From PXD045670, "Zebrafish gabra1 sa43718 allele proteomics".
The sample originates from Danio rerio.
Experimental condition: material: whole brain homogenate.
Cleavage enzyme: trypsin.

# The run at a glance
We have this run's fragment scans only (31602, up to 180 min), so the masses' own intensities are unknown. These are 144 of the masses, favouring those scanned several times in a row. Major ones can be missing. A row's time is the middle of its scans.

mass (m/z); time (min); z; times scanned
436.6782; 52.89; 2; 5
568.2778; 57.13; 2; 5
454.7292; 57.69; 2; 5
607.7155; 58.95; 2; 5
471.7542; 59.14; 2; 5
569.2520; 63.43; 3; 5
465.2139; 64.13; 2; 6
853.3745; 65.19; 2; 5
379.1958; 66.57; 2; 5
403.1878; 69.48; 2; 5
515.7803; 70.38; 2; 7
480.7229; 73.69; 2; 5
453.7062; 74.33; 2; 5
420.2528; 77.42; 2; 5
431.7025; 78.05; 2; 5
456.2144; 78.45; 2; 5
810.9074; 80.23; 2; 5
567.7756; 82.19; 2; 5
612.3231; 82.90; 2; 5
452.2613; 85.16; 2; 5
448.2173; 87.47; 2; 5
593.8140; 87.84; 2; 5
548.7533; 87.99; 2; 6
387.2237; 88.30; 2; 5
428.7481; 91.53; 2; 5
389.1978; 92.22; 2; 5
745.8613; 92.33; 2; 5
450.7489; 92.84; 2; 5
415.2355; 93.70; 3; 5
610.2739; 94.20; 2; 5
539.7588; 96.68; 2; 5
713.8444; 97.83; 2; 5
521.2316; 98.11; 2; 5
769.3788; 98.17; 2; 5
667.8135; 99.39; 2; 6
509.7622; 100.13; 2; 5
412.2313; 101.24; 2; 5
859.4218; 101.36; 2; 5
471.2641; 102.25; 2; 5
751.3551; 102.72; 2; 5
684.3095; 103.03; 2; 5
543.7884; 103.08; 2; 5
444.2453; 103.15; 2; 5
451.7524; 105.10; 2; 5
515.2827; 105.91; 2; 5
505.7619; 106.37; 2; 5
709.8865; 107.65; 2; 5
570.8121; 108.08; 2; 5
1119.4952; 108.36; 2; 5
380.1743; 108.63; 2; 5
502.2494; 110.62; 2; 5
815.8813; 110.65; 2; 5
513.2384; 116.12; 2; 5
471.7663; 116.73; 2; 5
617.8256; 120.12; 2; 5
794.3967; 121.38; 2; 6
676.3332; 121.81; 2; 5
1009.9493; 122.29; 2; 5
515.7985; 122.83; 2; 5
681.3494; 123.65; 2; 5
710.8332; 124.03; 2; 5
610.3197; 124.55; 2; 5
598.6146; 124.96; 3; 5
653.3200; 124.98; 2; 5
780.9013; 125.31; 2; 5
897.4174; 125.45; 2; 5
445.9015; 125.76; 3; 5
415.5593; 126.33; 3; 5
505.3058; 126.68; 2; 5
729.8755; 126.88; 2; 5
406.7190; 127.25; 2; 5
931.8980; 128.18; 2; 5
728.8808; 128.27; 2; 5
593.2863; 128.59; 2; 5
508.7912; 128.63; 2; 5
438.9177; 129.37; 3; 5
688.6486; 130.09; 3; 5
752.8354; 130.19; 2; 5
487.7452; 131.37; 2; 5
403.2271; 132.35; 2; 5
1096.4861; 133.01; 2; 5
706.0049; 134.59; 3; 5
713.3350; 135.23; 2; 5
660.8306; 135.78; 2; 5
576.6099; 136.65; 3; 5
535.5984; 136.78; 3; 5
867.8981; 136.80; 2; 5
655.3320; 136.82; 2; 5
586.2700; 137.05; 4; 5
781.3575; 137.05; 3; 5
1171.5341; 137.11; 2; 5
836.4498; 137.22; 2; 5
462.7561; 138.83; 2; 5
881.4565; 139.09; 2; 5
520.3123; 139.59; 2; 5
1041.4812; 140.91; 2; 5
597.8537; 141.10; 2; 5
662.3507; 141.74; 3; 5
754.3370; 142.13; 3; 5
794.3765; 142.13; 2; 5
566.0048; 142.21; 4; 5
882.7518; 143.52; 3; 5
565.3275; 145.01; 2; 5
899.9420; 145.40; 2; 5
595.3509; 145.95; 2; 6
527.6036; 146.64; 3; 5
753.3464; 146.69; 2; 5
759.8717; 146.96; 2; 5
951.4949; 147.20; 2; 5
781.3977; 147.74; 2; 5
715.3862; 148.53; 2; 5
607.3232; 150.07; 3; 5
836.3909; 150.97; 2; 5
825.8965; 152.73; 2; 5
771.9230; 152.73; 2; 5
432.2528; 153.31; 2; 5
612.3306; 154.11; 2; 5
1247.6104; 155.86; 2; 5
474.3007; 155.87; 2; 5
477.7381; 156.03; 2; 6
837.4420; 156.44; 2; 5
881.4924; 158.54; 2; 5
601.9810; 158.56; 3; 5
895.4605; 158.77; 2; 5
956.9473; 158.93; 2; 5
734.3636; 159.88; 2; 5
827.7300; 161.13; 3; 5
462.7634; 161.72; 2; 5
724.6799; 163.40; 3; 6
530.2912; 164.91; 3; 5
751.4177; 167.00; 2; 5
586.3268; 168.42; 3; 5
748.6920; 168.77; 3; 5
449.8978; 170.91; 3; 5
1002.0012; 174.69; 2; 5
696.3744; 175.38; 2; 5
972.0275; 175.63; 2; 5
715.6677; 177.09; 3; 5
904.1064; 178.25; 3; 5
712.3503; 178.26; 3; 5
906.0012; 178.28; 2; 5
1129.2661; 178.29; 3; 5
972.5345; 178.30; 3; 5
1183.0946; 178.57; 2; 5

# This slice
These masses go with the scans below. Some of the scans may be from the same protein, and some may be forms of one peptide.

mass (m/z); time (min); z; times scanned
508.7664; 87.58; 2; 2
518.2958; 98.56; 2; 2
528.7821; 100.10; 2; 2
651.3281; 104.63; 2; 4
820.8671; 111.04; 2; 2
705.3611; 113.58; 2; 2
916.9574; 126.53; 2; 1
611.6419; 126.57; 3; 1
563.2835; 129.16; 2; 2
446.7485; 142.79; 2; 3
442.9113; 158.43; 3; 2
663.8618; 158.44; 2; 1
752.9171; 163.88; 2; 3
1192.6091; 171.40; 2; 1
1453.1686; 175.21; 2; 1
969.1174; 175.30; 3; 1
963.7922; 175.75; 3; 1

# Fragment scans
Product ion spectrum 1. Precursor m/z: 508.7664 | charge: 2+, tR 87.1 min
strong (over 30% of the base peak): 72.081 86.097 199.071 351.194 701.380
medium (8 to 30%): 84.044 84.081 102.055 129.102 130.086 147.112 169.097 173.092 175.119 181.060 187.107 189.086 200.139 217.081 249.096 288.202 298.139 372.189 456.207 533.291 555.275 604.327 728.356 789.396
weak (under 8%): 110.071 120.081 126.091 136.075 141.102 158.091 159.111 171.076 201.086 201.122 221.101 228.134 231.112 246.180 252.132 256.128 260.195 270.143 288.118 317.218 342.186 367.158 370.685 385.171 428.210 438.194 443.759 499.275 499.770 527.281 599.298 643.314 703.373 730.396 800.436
Peak annotations:
| m/z | ion |
|---|---|
| 147.112 | y(1) |
| 246.180 | y(2) |
| 317.218 | y(3) |
| 533.291 | y(5) |
| 604.327 | y(6) |
| 701.380 | y(7) |
| 351.194 | y(7)^2 |
| 217.081 | b(2) |
| 129.102 | y(1)-H2O |
| 130.086 | y(1)-NH3 |
| 342.186 | y(7)-H2O^2 |
| 199.071 | b(2)-H2O |
| 298.139 | b(3)-H2O |
| 102.055 | a(1) |
| 189.086 | a(2) |
| 141.102 | PA-CO internal |
| 159.111 | SV-CO internal |
| 169.097 | PA internal |
| 173.092 | EA-CO internal |
| 187.107 | SV internal |
| 201.086 | EA internal |
| 256.128 | PAS internal |
| 288.118 | ASE internal |
| 385.171 | PASE internal |
| 456.207 | PASEA internal |
| 555.275 | PASEAV internal |
| 72.081 | imm(V) |
| 84.044 | imm(E-H2O) |
| 84.081 | imm(K-NH3) |
Call: ESVPASEAVK (0.99)
From: FILIA-N KH-like domain-containing protein (si:ch73-366l1.5, A0A286YA42)

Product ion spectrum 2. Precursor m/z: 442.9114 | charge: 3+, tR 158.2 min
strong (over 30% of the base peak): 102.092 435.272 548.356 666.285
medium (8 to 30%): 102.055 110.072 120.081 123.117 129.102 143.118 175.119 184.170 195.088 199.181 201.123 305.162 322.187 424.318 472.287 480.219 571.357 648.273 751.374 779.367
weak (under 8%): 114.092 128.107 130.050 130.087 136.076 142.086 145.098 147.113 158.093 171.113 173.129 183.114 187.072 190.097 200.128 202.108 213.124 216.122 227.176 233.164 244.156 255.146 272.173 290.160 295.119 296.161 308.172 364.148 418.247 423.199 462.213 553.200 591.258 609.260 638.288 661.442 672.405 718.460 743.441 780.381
Peak annotations:
| m/z | ion |
|---|---|
| 175.119 | y(1) |
| 322.187 | y(2) |
| 435.272 | y(3) |
| 548.356 | y(4) |
| 661.442 | y(5) |
| 718.460 | y(6) |
| 195.088 | b(2) |
| 308.172 | b(3) |
| 423.199 | b(4) |
| 480.219 | b(5) |
| 609.260 | b(6) |
| 666.285 | b(7) |
| 779.367 | b(8) |
| 158.093 | y(1)-NH3 |
| 305.162 | y(2)-NH3 |
| 418.247 | y(3)-NH3 |
| 290.160 | b(3)-H2O |
| 462.213 | b(5)-H2O |
| 591.258 | b(6)-H2O |
| 648.273 | b(7)-H2O |
| 638.288 | a(7) |
| 751.374 | a(8) |
| 143.118 | GI-CO internal |
| 171.113 | GI internal |
| 187.072 | GE internal |
| 199.181 | II-CO internal |
| 227.176 | II internal |
| 102.055 | imm(E) |
| 110.072 | imm(H) |
| 120.081 | imm(F) |
Call: HGIDGEGIILFR (0.99)
From: Protein disulfide-isomerase (pdia3, A0A8M1NXI0)

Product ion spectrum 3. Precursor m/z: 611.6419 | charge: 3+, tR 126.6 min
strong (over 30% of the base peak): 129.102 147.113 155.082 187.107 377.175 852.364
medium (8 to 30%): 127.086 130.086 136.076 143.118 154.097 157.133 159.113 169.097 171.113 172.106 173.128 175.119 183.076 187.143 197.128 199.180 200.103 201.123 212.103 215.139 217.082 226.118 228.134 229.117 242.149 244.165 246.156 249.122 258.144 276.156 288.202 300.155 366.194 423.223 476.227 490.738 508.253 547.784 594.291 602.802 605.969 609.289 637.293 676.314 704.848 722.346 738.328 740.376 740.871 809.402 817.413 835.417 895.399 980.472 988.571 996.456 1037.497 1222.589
Peak annotations:
| m/z | ion |
|---|---|
| 147.113 | y(1) |
| 276.156 | y(2) |
| 423.223 | y(3) |
| 609.289 | y(5) |
| 738.328 | y(6) |
| 852.364 | y(7) |
| 980.472 | y(8) |
| 490.738 | y(8)^2 |
| 1222.589 | y(10) |
| 704.848 | y(12)^2 |
| 740.376 | y(13)^2 |
| 817.413 | y(15)^2 |
| 200.103 | b(2) |
| 129.102 | y(1)-H2O |
| 130.086 | y(1)-NH3 |
| 258.144 | y(2)-H2O |
| 602.802 | y(10)-H2O^2 |
| 183.076 | b(2)-NH3 |
| 594.291 | b(7)-NH3 |
| 722.346 | b(8)-H2O |
| 835.417 | b(9)-H2O |
| 172.106 | a(2) |
| 605.969 | parent-NH3^3 |
| 226.118 | AGP internal |
| 740.871 | y(13)^2 13C |
Call: QAGPASVELKNEADFEK (0.99)
From: Protein disulfide-isomerase (pdia3, A0A8M1NXI0)

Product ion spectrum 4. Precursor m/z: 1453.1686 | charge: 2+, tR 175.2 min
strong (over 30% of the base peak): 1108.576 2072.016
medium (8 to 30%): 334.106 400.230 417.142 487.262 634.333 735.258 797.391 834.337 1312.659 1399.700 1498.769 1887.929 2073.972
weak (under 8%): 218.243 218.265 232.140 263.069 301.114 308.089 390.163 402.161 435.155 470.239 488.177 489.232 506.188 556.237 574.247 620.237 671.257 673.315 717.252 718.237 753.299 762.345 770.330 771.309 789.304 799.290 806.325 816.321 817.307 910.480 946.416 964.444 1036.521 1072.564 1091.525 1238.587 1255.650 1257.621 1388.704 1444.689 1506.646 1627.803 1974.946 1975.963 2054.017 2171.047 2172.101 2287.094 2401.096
Peak annotations:
| m/z | ion |
|---|---|
| 232.140 | y(2) |
| 400.230 | y(4) |
| 487.262 | y(5) |
| 634.333 | y(6) |
| 797.391 | y(7) |
| 910.480 | y(8) |
| 1108.576 | y(10) |
| 1255.650 | y(11) |
| 1312.659 | y(12) |
| 1399.700 | y(13) |
| 1498.769 | y(14) |
| 1627.803 | y(15) |
| 1887.929 | y(17) |
| 1974.946 | y(18) |
| 2072.016 | y(19) |
| 1036.521 | y(19)^2 |
| 2171.047 | y(20) |
| 263.069 | b(2) |
| 334.106 | b(3) |
| 435.155 | b(4) |
| 506.188 | b(5) |
| 620.237 | b(6) |
| 735.258 | b(7) |
| 834.337 | b(8) |
| 1506.646 | b(14) |
| 470.239 | y(5)-NH3 |
| 2054.017 | y(19)-H2O |
| 417.142 | b(4)-H2O |
| 488.177 | b(5)-H2O |
| 556.237 | b(6)-CH4SO |
| 717.252 | b(7)-H2O |
| 718.237 | b(7)-NH3 |
| 770.330 | b(8)-CH4SO |
| 816.321 | b(8)-H2O |
| 817.307 | b(8)-NH3 |
| 2401.096 | b(22)-H2O |
| 301.114 | AND internal |
| 390.163 | PYE internal |
| 402.161 | TAND internal |
| 489.232 | PYEV internal |
| 574.247 | PSPYE internal |
| 673.315 | PSPYEV internal |
| 1975.963 | y(18) 13C |
Call: M(ox)DATANDVPSPYEVSGFPTIYFSPAGR (0.99)
From: Protein disulfide-isomerase (pdia3, A0A8M1NXI0)

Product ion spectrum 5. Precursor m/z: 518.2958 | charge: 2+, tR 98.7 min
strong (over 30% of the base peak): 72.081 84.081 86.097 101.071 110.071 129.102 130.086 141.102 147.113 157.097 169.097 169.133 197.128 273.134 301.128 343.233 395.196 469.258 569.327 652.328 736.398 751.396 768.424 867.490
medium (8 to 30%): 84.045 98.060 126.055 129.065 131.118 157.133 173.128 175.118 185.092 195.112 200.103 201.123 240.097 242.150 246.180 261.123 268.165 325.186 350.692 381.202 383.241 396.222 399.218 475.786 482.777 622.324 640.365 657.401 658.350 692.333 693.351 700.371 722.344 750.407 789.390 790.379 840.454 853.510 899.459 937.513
Peak annotations:
| m/z | ion |
|---|---|
| 147.113 | y(1) |
| 246.180 | y(2) |
| 343.233 | y(3) |
| 569.327 | y(5) |
| 640.365 | y(6) |
| 768.424 | y(7) |
| 867.490 | y(8) |
| 482.777 | y(9)^2 |
| 169.097 | b(2) |
| 268.165 | b(3) |
| 396.222 | b(4) |
| 693.351 | b(7) |
| 129.102 | y(1)-H2O |
| 130.086 | y(1)-NH3 |
| 750.407 | y(7)-H2O |
| 751.396 | y(7)-NH3 |
| 141.102 | a(2) |
| 325.186 | PVQ internal |
| 72.081 | imm(V) |
| 84.045 | imm(E-H2O) |
| 84.081 | imm(K-NH3) |
| 101.071 | imm(Q) |
Call: APVQAPEPVK (0.99)
From: FILIA-N KH-like domain-containing protein (si:ch73-366l1.5, A0A286YA42)

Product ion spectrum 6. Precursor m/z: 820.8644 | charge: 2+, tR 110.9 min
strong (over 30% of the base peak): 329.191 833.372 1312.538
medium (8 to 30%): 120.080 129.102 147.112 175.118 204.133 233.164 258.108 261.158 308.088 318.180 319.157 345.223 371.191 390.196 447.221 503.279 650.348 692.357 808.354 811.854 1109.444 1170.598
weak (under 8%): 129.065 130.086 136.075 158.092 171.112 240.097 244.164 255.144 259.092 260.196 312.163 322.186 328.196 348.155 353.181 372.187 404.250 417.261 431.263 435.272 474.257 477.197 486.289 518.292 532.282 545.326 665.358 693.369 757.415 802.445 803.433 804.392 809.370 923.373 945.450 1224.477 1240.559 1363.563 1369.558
Peak annotations:
| m/z | ion |
|---|---|
| 175.118 | y(1) |
| 329.191 | y(3) |
| 808.354 | y(8) |
| 923.373 | y(9) |
| 1109.444 | y(11) |
| 1224.477 | y(12) |
| 261.158 | b(2) |
| 417.261 | b(3) |
| 532.282 | b(4) |
| 833.372 | b(7) |
| 1312.538 | b(12) |
| 1369.558 | b(13) |
| 158.092 | y(1)-NH3 |
| 255.144 | y(2)-NH3 |
| 312.163 | y(3)-NH3 |
| 233.164 | a(2) |
| 811.854 | parent-H2O^2 |
| 120.080 | imm(F) |
| 136.075 | imm(Y) |
Call: IFRDGEDSGGYDGPR (0.90)
From: Protein disulfide-isomerase (pdia3, A0A8M1NXI0)

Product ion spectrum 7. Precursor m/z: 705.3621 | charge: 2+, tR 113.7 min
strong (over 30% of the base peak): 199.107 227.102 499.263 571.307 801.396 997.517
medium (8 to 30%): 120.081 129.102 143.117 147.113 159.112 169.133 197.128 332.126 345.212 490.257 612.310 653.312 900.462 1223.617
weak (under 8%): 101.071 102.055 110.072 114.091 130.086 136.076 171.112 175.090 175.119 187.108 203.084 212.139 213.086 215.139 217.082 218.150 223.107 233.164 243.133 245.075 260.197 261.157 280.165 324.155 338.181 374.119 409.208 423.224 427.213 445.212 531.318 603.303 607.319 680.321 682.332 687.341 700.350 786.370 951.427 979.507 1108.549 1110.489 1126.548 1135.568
Peak annotations:
| m/z | ion |
|---|---|
| 147.113 | y(1) |
| 345.212 | y(3) |
| 571.307 | y(5) |
| 700.350 | y(6) |
| 801.396 | y(7) |
| 900.462 | y(8) |
| 997.517 | y(9) |
| 499.263 | y(9)^2 |
| 1223.617 | y(11) |
| 612.310 | y(11)^2 |
| 187.108 | b(2) |
| 129.102 | y(1)-H2O |
| 130.086 | y(1)-NH3 |
| 682.332 | y(6)-H2O |
| 979.507 | y(9)-H2O |
| 490.257 | y(9)-H2O^2 |
| 1108.549 | y(10)-H2O |
| 603.303 | y(11)-H2O^2 |
| 159.112 | a(2) |
| 169.133 | VP-CO internal |
| 171.112 | PT-CO internal |
| 197.128 | VP internal |
| 199.107 | PT internal |
| 227.102 | PE internal |
| 324.155 | PEP internal |
| 423.224 | VPEP internal |
| 653.312 | PEPVTE internal |
| 102.055 | imm(E) |
Call: SVPEPVTEPEPTK (0.99)
From: FILIA-N KH-like domain-containing protein (si:ch73-366l1.5, A0A286YA42)

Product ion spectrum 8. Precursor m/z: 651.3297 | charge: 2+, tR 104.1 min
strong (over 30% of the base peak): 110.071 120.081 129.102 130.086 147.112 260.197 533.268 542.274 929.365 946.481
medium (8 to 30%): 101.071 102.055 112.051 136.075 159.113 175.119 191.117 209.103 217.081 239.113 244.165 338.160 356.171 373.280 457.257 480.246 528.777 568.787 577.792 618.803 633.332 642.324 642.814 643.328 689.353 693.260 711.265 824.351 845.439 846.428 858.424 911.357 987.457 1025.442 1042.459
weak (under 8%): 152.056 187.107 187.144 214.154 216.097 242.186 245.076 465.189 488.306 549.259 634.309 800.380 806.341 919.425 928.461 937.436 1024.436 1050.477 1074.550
Peak annotations:
| m/z | ion |
|---|---|
| 147.112 | y(1) |
| 260.197 | y(2) |
| 373.280 | y(3) |
| 488.306 | y(4) |
| 845.439 | y(7) |
| 946.481 | y(8) |
| 542.274 | y(9)^2 |
| 577.792 | y(10)^2 |
| 356.171 | b(3) |
| 929.365 | b(8) |
| 465.189 | b(8)^2 |
| 1042.459 | b(9) |
| 129.102 | y(1)-H2O |
| 130.086 | y(1)-NH3 |
| 242.186 | y(2)-H2O |
| 533.268 | y(9)-H2O^2 |
| 568.787 | y(10)-H2O^2 |
| 338.160 | b(3)-H2O |
| 911.357 | b(8)-H2O |
| 1024.436 | b(9)-H2O |
| 191.117 | a(2) |
| 642.324 | parent-H2O^2 |
| 642.814 | parent-NH3^2 |
| 209.103 | AH internal |
| 216.097 | TN internal |
| 217.081 | ED-CO internal |
| 239.113 | HT internal |
| 245.076 | ED internal |
| 102.055 | imm(E) |
| 110.071 | imm(H) |
| 120.081 | imm(F) |
Call: FAHTNNEDLLK (0.99)
From: Protein disulfide-isomerase (pdia3, A0A8M1NXI0)

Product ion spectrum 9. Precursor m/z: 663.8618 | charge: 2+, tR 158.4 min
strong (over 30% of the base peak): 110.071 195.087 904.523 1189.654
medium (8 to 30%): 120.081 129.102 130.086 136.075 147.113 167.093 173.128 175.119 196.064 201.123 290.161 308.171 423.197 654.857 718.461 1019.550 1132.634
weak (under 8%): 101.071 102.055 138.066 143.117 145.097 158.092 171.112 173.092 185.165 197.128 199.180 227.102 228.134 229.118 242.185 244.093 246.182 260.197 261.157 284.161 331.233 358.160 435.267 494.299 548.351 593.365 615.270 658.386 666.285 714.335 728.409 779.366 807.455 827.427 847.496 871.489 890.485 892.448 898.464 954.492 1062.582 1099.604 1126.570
The same neutral mass as scan 2, in a different charge state and at about the same time. Shared peaks include scan 2's b(3), b(4), b(7), b(8), y(1), y(3), y(4) and y(6).
Peak annotations:
| m/z | ion |
|---|---|
| 175.119 | y(1) |
| 435.267 | y(3) |
| 548.351 | y(4) |
| 718.461 | y(6) |
| 847.496 | y(7) |
| 904.523 | y(8) |
| 1019.550 | y(9) |
| 1132.634 | y(10) |
| 1189.654 | y(11) |
| 195.087 | b(2) |
| 308.171 | b(3) |
| 423.197 | b(4) |
| 666.285 | b(7) |
| 779.366 | b(8) |
| 892.448 | b(9) |
| 158.092 | y(1)-NH3 |
| 290.161 | b(3)-H2O |
| 167.093 | a(2) |
| 654.857 | parent-H2O^2 |
| 143.117 | GI-CO internal |
| 171.112 | GI internal |
| 229.118 | ID internal |
| 244.093 | GEG internal |
| 261.157 | LF internal |
| 102.055 | imm(E) |
| 110.071 | imm(H) |
| 120.081 | imm(F) |
Call: HGIDGEGIILFR (0.99)
From: Protein disulfide-isomerase (pdia3, A0A8M1NXI0)
Probably co-isolated: TVTAM(ox)DVVYALK [z=2] - y(1) 147.113, b(2) 201.123, y(2) 260.197, y(3) 331.233, y(4) 494.299, y(5) 593.365, y(7) 807.455, y(8) 954.492

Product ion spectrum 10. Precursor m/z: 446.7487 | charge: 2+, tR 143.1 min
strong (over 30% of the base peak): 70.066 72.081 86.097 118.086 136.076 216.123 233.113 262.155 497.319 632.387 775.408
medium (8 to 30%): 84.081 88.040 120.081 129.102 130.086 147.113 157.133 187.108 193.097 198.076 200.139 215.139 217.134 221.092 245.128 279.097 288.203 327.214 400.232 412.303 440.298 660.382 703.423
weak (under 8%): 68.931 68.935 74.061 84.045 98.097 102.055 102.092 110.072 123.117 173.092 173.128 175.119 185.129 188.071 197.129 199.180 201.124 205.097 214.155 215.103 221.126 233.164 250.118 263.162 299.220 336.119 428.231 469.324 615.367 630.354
Peak annotations:
| m/z | ion |
|---|---|
| 118.086 | y(1) |
| 233.113 | y(2) |
| 327.214 | b(3) |
| 440.298 | b(4) |
| 497.319 | b(5) |
| 660.382 | b(6) |
| 775.408 | b(7) |
| 215.103 | y(2)-H2O |
| 299.220 | a(3) |
| 412.303 | a(4) |
| 469.324 | a(5) |
| 632.387 | a(6) |
| 193.097 | GY-CO internal |
| 221.092 | GY internal |
| 279.097 | YD internal |
| 336.119 | GYD internal |
| 72.081 | imm(V) |
| 86.097 | imm(L/I) |
| 88.040 | imm(D) |
| 136.076 | imm(Y) |
Call: RGLIGYDV (0.99)
From: ATP synthase subunit g (atp5l, Q6P6E0)

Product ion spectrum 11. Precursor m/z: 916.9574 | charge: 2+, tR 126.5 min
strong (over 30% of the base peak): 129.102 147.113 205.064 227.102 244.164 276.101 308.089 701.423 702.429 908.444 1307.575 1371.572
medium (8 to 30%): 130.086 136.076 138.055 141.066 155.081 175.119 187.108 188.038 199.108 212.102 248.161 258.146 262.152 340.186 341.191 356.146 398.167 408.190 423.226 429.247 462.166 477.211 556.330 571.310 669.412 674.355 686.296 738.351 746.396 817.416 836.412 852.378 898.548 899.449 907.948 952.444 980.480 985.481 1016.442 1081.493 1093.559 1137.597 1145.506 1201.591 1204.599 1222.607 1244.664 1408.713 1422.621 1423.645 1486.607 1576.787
The same neutral mass as scan 3, in a different charge state and at about the same time. Recurring here: that scan's y(1), y(3), y(7), y(8), y(10) and y(15)^2.
Peak annotations:
| m/z | ion |
|---|---|
| 147.113 | y(1) |
| 423.226 | y(3) |
| 852.378 | y(7) |
| 980.480 | y(8) |
| 1093.559 | y(9) |
| 1222.607 | y(10) |
| 1408.713 | y(12) |
| 1576.787 | y(14) |
| 817.416 | y(15)^2 |
| 129.102 | y(1)-H2O |
| 130.086 | y(1)-NH3 |
| 258.146 | y(2)-H2O |
| 1204.599 | y(10)-H2O |
| 408.190 | b(5)-NH3 |
| 836.412 | b(9)-NH3 |
| 907.948 | parent-H2O^2 |
| 908.444 | parent-NH3^2 |
Call: QAGPASVELKNEADFEK (0.99)
From: Protein disulfide-isomerase (pdia3, A0A8M1NXI0)
Probably co-isolated: GM(ox)AADPEEYDM(ox)SELSR [z=2] - y(1) 175.119, b(2) 205.064, y(2) 262.152, b(3) 276.101, b(5) 462.166, y(6) 738.351, y(8) 1016.442, y(12) 1486.607

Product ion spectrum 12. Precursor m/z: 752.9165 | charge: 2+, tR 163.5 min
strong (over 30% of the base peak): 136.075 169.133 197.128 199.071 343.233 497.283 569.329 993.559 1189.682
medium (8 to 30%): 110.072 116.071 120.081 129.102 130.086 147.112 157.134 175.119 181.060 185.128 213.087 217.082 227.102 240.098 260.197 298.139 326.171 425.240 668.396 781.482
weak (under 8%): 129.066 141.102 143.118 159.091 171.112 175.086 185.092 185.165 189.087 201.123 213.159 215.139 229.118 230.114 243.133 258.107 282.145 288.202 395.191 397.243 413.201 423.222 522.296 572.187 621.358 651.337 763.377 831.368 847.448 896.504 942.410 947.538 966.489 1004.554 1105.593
Peak annotations:
| m/z | ion |
|---|---|
| 147.112 | y(1) |
| 343.233 | y(3) |
| 569.329 | y(5) |
| 668.396 | y(6) |
| 781.482 | y(7) |
| 896.504 | y(8) |
| 993.559 | y(9) |
| 497.283 | y(9)^2 |
| 1189.682 | y(11) |
| 217.082 | b(2) |
| 413.201 | b(4) |
| 129.102 | y(1)-H2O |
| 130.086 | y(1)-NH3 |
| 199.071 | b(2)-H2O |
| 298.139 | b(3)-H2O |
| 395.191 | b(4)-H2O |
| 189.087 | a(2) |
| 169.133 | VP-CO internal |
| 185.092 | PD-CO internal |
| 185.165 | LV-CO internal |
| 197.128 | VP internal |
| 201.123 | DL-CO internal |
| 213.087 | PD internal |
| 213.159 | LV internal |
| 227.102 | PE internal |
| 229.118 | DL internal |
| 326.171 | PDL internal |
| 423.222 | VPEP internal |
| 425.240 | VPDL internal |
| 621.358 | PVPDLV internal |
| 651.337 | PDLVPE internal |
Call: ESVPVPDLVPEPVK (0.99)
From: FILIA-N KH-like domain-containing protein (si:ch73-366l1.5, A0A286YA42)

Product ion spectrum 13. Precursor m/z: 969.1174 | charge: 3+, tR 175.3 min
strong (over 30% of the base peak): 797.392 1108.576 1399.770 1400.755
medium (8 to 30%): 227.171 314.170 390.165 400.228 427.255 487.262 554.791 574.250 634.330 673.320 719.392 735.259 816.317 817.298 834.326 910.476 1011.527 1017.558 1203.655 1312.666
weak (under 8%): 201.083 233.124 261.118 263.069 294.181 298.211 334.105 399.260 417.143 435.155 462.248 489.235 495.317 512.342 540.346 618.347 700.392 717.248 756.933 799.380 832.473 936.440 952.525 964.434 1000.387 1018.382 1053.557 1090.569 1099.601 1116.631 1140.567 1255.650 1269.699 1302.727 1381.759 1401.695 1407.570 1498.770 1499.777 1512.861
Same neutral mass as scan 4, at another charge and at about the same time. Recurring here: that scan's y(5), y(6), y(7), y(8), y(10), y(11), y(12) and y(14).
Peak annotations:
| m/z | ion |
|---|---|
| 400.228 | y(4) |
| 487.262 | y(5) |
| 634.330 | y(6) |
| 797.392 | y(7) |
| 910.476 | y(8) |
| 1011.527 | y(9) |
| 1108.576 | y(10) |
| 554.791 | y(10)^2 |
| 1255.650 | y(11) |
| 1312.666 | y(12) |
| 1498.770 | y(14) |
| 263.069 | b(2) |
| 334.105 | b(3) |
| 435.155 | b(4) |
| 735.259 | b(7) |
| 834.326 | b(8) |
| 1407.570 | b(13) |
| 1090.569 | y(10)-H2O |
| 417.143 | b(4)-H2O |
| 717.248 | b(7)-H2O |
| 816.317 | b(8)-H2O |
| 817.298 | b(8)-NH3 |
| 390.165 | PYE internal |
| 489.235 | PYEV internal |
| 574.250 | PSPYE internal |
| 673.320 | PSPYEV internal |
| 1499.777 | y(14) 13C |
Call: M(ox)DATANDVPSPYEVSGFPTIYFSPAGR (0.99)
From: Protein disulfide-isomerase (pdia3, A0A8M1NXI0)
Probably co-isolated: LLAELPVSVNALTGVDLSK [z=2] - b(3) 298.211, b(4) 427.255, y(6) 618.347, y(7) 719.392, y(8) 832.473, y(10) 1017.558, y(11) 1116.631, y(12) 1203.655, y(13) 1302.727, y(14) 1399.770, y(15) 1512.861

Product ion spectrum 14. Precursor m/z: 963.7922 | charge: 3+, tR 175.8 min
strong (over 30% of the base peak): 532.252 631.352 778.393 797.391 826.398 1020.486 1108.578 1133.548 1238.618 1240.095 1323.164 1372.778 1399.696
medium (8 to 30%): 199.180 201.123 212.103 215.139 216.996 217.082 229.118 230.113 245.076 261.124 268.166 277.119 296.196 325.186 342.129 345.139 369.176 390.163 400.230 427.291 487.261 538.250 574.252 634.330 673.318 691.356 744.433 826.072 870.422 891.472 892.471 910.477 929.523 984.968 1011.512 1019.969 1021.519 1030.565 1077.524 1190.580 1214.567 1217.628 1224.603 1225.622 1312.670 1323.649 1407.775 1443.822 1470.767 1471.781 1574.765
Relative to scan 4, the neutral mass is about 15.97 Da lighter. Recurring here: scan 4's y(4), y(5), y(6), y(7), y(8), y(10), y(12) and y(13).
Peak annotations:
| m/z | ion |
|---|---|
| 400.230 | y(4) |
| 487.261 | y(5) |
| 634.330 | y(6) |
| 797.391 | y(7) |
| 910.477 | y(8) |
| 1108.578 | y(10) |
| 1312.670 | y(12) |
| 1399.696 | y(13) |
| 892.471 | y(8)-H2O |
| 1238.618 | y(11)-NH3 |
| 1077.524 | y(20)-NH3^2 |
| 390.163 | PYE internal |
| 574.252 | PSPYE internal |
| 673.318 | PSPYEV internal |
Call: MDATANDVPSPYEVSGFPTIYFSPAGR (0.90)
From: Protein disulfide-isomerase (pdia3, A0A8M1NXI0)

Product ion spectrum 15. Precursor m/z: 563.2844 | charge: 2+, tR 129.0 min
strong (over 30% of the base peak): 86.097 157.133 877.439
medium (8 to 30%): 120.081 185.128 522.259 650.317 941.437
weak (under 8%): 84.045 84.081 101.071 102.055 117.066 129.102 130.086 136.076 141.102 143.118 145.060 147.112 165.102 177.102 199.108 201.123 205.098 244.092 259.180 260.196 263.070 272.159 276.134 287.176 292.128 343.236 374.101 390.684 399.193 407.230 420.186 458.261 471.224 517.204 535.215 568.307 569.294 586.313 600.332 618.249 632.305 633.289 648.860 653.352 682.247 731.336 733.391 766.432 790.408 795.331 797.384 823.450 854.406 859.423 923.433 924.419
Peak annotations:
| m/z | ion |
|---|---|
| 147.112 | y(1) |
| 260.196 | y(2) |
| 407.230 | y(3) |
| 522.259 | y(4) |
| 650.317 | y(5) |
| 797.384 | y(6) |
| 399.193 | y(6)^2 |
| 854.406 | y(7) |
| 941.437 | y(8) |
| 471.224 | y(8)^2 |
| 185.128 | b(2) |
| 272.159 | b(3) |
| 129.102 | y(1)-H2O |
| 130.086 | y(1)-NH3 |
| 458.261 | y(4)-CH4SO |
| 632.305 | y(5)-H2O |
| 633.289 | y(5)-NH3 |
| 733.391 | y(6)-CH4SO |
| 390.684 | y(6)-NH3^2 |
| 790.408 | y(7)-CH4SO |
| 877.439 | y(8)-CH4SO |
| 923.433 | y(8)-H2O |
| 924.419 | y(8)-NH3 |
| 157.133 | a(2) |
| 117.066 | SG-CO internal |
| 145.060 | SG internal |
| 177.102 | GF-CO internal |
| 201.123 | IS internal |
| 205.098 | GF internal |
| 244.092 | QD internal |
| 263.070 | DM(ox) internal |
| 276.134 | FQ internal |
| 292.128 | SGF internal |
| 420.186 | SGFQ internal |
| 84.045 | imm(Q-NH3) |
| 84.081 | imm(K-NH3) |
| 86.097 | imm(L/I) |
| 101.071 | imm(Q) |
| 120.081 | imm(F) |
Call: AISGFQDM(ox)LK (0.99)
From: ATP synthase subunit g (atp5l, Q6P6E0)

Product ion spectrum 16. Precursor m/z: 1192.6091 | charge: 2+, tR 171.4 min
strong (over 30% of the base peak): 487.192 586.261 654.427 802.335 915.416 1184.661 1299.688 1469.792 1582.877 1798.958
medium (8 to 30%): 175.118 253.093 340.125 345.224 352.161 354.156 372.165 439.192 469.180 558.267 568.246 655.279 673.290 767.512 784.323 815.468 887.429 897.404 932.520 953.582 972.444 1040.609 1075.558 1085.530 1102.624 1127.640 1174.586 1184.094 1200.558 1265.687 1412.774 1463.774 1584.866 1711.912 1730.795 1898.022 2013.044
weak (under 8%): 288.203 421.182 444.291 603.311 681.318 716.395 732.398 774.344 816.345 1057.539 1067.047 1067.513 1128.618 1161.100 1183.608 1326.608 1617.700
Peak annotations:
| m/z | ion |
|---|---|
| 175.118 | y(1) |
| 288.203 | y(2) |
| 345.224 | y(3) |
| 444.291 | y(4) |
| 654.427 | y(6) |
| 767.512 | y(7) |
| 953.582 | y(9) |
| 1040.609 | y(10) |
| 1127.640 | y(11) |
| 1184.661 | y(12) |
| 1299.688 | y(13) |
| 1412.774 | y(14) |
| 1469.792 | y(15) |
| 1582.877 | y(16) |
| 1711.912 | y(17) |
| 1798.958 | y(18) |
| 1898.022 | y(19) |
| 2013.044 | y(20) |
| 1075.558 | y(21)^2 |
| 372.165 | b(3) |
| 487.192 | b(4) |
| 586.261 | b(5) |
| 673.290 | b(6) |
| 802.335 | b(7) |
| 915.416 | b(8) |
| 972.444 | b(9) |
| 1085.530 | b(10) |
| 1200.558 | b(11) |
| 1617.700 | b(16) |
| 1730.795 | b(17) |
| 1067.047 | y(21)-NH3^2 |
| 354.156 | b(3)-H2O |
| 469.180 | b(4)-H2O |
| 568.246 | b(5)-H2O |
| 655.279 | b(6)-H2O |
| 784.323 | b(7)-H2O |
| 897.404 | b(8)-H2O |
| 1067.513 | b(10)-H2O |
| 558.267 | a(5) |
| 774.344 | a(7) |
| 887.429 | a(8) |
| 1183.608 | parent-H2O^2 |
| 1184.094 | parent-NH3^2 |
| 253.093 | HD internal |
| 340.125 | SHD internal |
| 352.161 | HDV internal |
| 439.192 | SHDV internal |
Call: FSHDVSELGLDGSSGELPLVGIR (0.99)
From: Protein disulfide-isomerase (pdia3, A0A8M1NXI0)

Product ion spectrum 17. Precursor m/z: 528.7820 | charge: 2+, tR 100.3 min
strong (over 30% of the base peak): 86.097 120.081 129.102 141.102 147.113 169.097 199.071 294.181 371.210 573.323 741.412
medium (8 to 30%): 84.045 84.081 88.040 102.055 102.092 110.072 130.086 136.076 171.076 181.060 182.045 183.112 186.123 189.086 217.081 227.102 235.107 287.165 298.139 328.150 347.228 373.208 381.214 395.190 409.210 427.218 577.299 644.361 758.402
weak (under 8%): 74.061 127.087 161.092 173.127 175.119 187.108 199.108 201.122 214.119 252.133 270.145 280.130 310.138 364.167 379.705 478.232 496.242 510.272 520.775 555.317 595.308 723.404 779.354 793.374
Peak annotations:
| m/z | ion |
|---|---|
| 147.113 | y(1) |
| 347.228 | y(3) |
| 573.323 | y(5) |
| 287.165 | y(5)^2 |
| 644.361 | y(6) |
| 741.412 | y(7) |
| 371.210 | y(7)^2 |
| 217.081 | b(2) |
| 129.102 | y(1)-H2O |
| 130.086 | y(1)-NH3 |
| 555.317 | y(5)-H2O |
| 723.404 | y(7)-H2O |
| 199.071 | b(2)-H2O |
| 298.139 | b(3)-H2O |
| 395.190 | b(4)-H2O |
| 793.374 | b(8)-H2O |
| 102.055 | a(1) |
| 189.086 | a(2) |
| 141.102 | PA-CO internal |
| 169.097 | PA internal |
| 173.127 | TV-CO internal |
| 183.112 | TV-H2O internal |
| 187.108 | SV internal |
| 199.108 | PE-CO internal |
| 201.122 | TV internal |
| 227.102 | PE internal |
| 310.138 | PET-H2O internal |
| 328.150 | PET internal |
| 427.218 | PETV internal |
| 496.242 | PAPET internal |
| 595.308 | PAPETV internal |
| 74.061 | imm(T) |
| 84.045 | imm(E-H2O) |
| 84.081 | imm(K-NH3) |
Call: ESVPAPETVK (0.99)
From: FILIA-N KH-like domain-containing protein (si:ch73-366l1.5, A0A286YA42)

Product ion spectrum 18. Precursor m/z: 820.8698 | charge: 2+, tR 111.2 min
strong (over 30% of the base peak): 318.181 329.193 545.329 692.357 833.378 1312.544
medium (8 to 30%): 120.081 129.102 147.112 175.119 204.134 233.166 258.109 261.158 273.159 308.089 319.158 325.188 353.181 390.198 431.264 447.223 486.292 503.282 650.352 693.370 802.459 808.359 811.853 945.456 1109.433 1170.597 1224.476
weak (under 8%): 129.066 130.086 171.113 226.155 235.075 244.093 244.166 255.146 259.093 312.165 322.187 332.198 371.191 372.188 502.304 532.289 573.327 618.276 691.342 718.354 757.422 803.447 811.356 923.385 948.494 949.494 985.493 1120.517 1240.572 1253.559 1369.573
Same precursor as scan 6 and at about the same time. Recurring here: scan 6's b(7), b(12), b(13), y(1), y(3), y(8), y(9) and y(12).
Peak annotations:
| m/z | ion |
|---|---|
| 175.119 | y(1) |
| 329.193 | y(3) |
| 808.359 | y(8) |
| 923.385 | y(9) |
| 1224.476 | y(12) |
| 261.158 | b(2) |
| 532.289 | b(4) |
| 718.354 | b(6) |
| 833.378 | b(7) |
| 1312.544 | b(12) |
| 1369.573 | b(13) |
| 255.146 | y(2)-NH3 |
| 312.165 | y(3)-NH3 |
| 233.166 | a(2) |
| 120.081 | imm(F) |
Call: IFRDGEDSGGYDGPR (0.99)
From: Protein disulfide-isomerase (pdia3, A0A8M1NXI0)

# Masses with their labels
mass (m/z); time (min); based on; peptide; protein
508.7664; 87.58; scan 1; ESVPASEAVK; si:ch73-366l1.5
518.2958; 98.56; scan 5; APVQAPEPVK; si:ch73-366l1.5
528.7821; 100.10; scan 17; ESVPAPETVK; si:ch73-366l1.5
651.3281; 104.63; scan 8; FAHTNNEDLLK; pdia3
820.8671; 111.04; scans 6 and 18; IFRDGEDSGGYDGPR; pdia3
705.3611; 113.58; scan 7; SVPEPVTEPEPTK; si:ch73-366l1.5
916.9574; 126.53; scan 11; QAGPASVELKNEADFEK; pdia3
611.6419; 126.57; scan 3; QAGPASVELKNEADFEK; pdia3
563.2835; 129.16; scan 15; AISGFQDM(ox)LK; atp5l
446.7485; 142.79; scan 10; RGLIGYDV; atp5l
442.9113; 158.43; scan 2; HGIDGEGIILFR; pdia3
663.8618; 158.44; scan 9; HGIDGEGIILFR; pdia3
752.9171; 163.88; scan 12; ESVPVPDLVPEPVK; si:ch73-366l1.5
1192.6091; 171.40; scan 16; FSHDVSELGLDGSSGELPLVGIR; pdia3
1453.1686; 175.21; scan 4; M(ox)DATANDVPSPYEVSGFPTIYFSPAGR; pdia3
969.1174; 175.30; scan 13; M(ox)DATANDVPSPYEVSGFPTIYFSPAGR; pdia3
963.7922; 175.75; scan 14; MDATANDVPSPYEVSGFPTIYFSPAGR; pdia3

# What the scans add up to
- Scans 1, 5, 7, 12 and 17: 5 peptides of FILIA-N KH-like domain-containing protein (si:ch73-366l1.5, A0A286YA42). These scans cover residues 136-148, 189-198, 239-248, 293-306 and 319-328 of its 435 residues.
- Scans 2, 3, 4, 6, 8, 9, 11, 13, 14, 16 and 18: 6 peptides of Protein disulfide-isomerase (pdia3, A0A8M1NXI0). These scans cover residues 95-109, 121-137, 174-184, 186-197, 297-319 and 424-450 of its 494 residues.
- Scans 10 and 15: 2 peptides of ATP synthase subunit g (atp5l, Q6P6E0). These scans cover residues 49-58 and 96-103 of its 103 residues.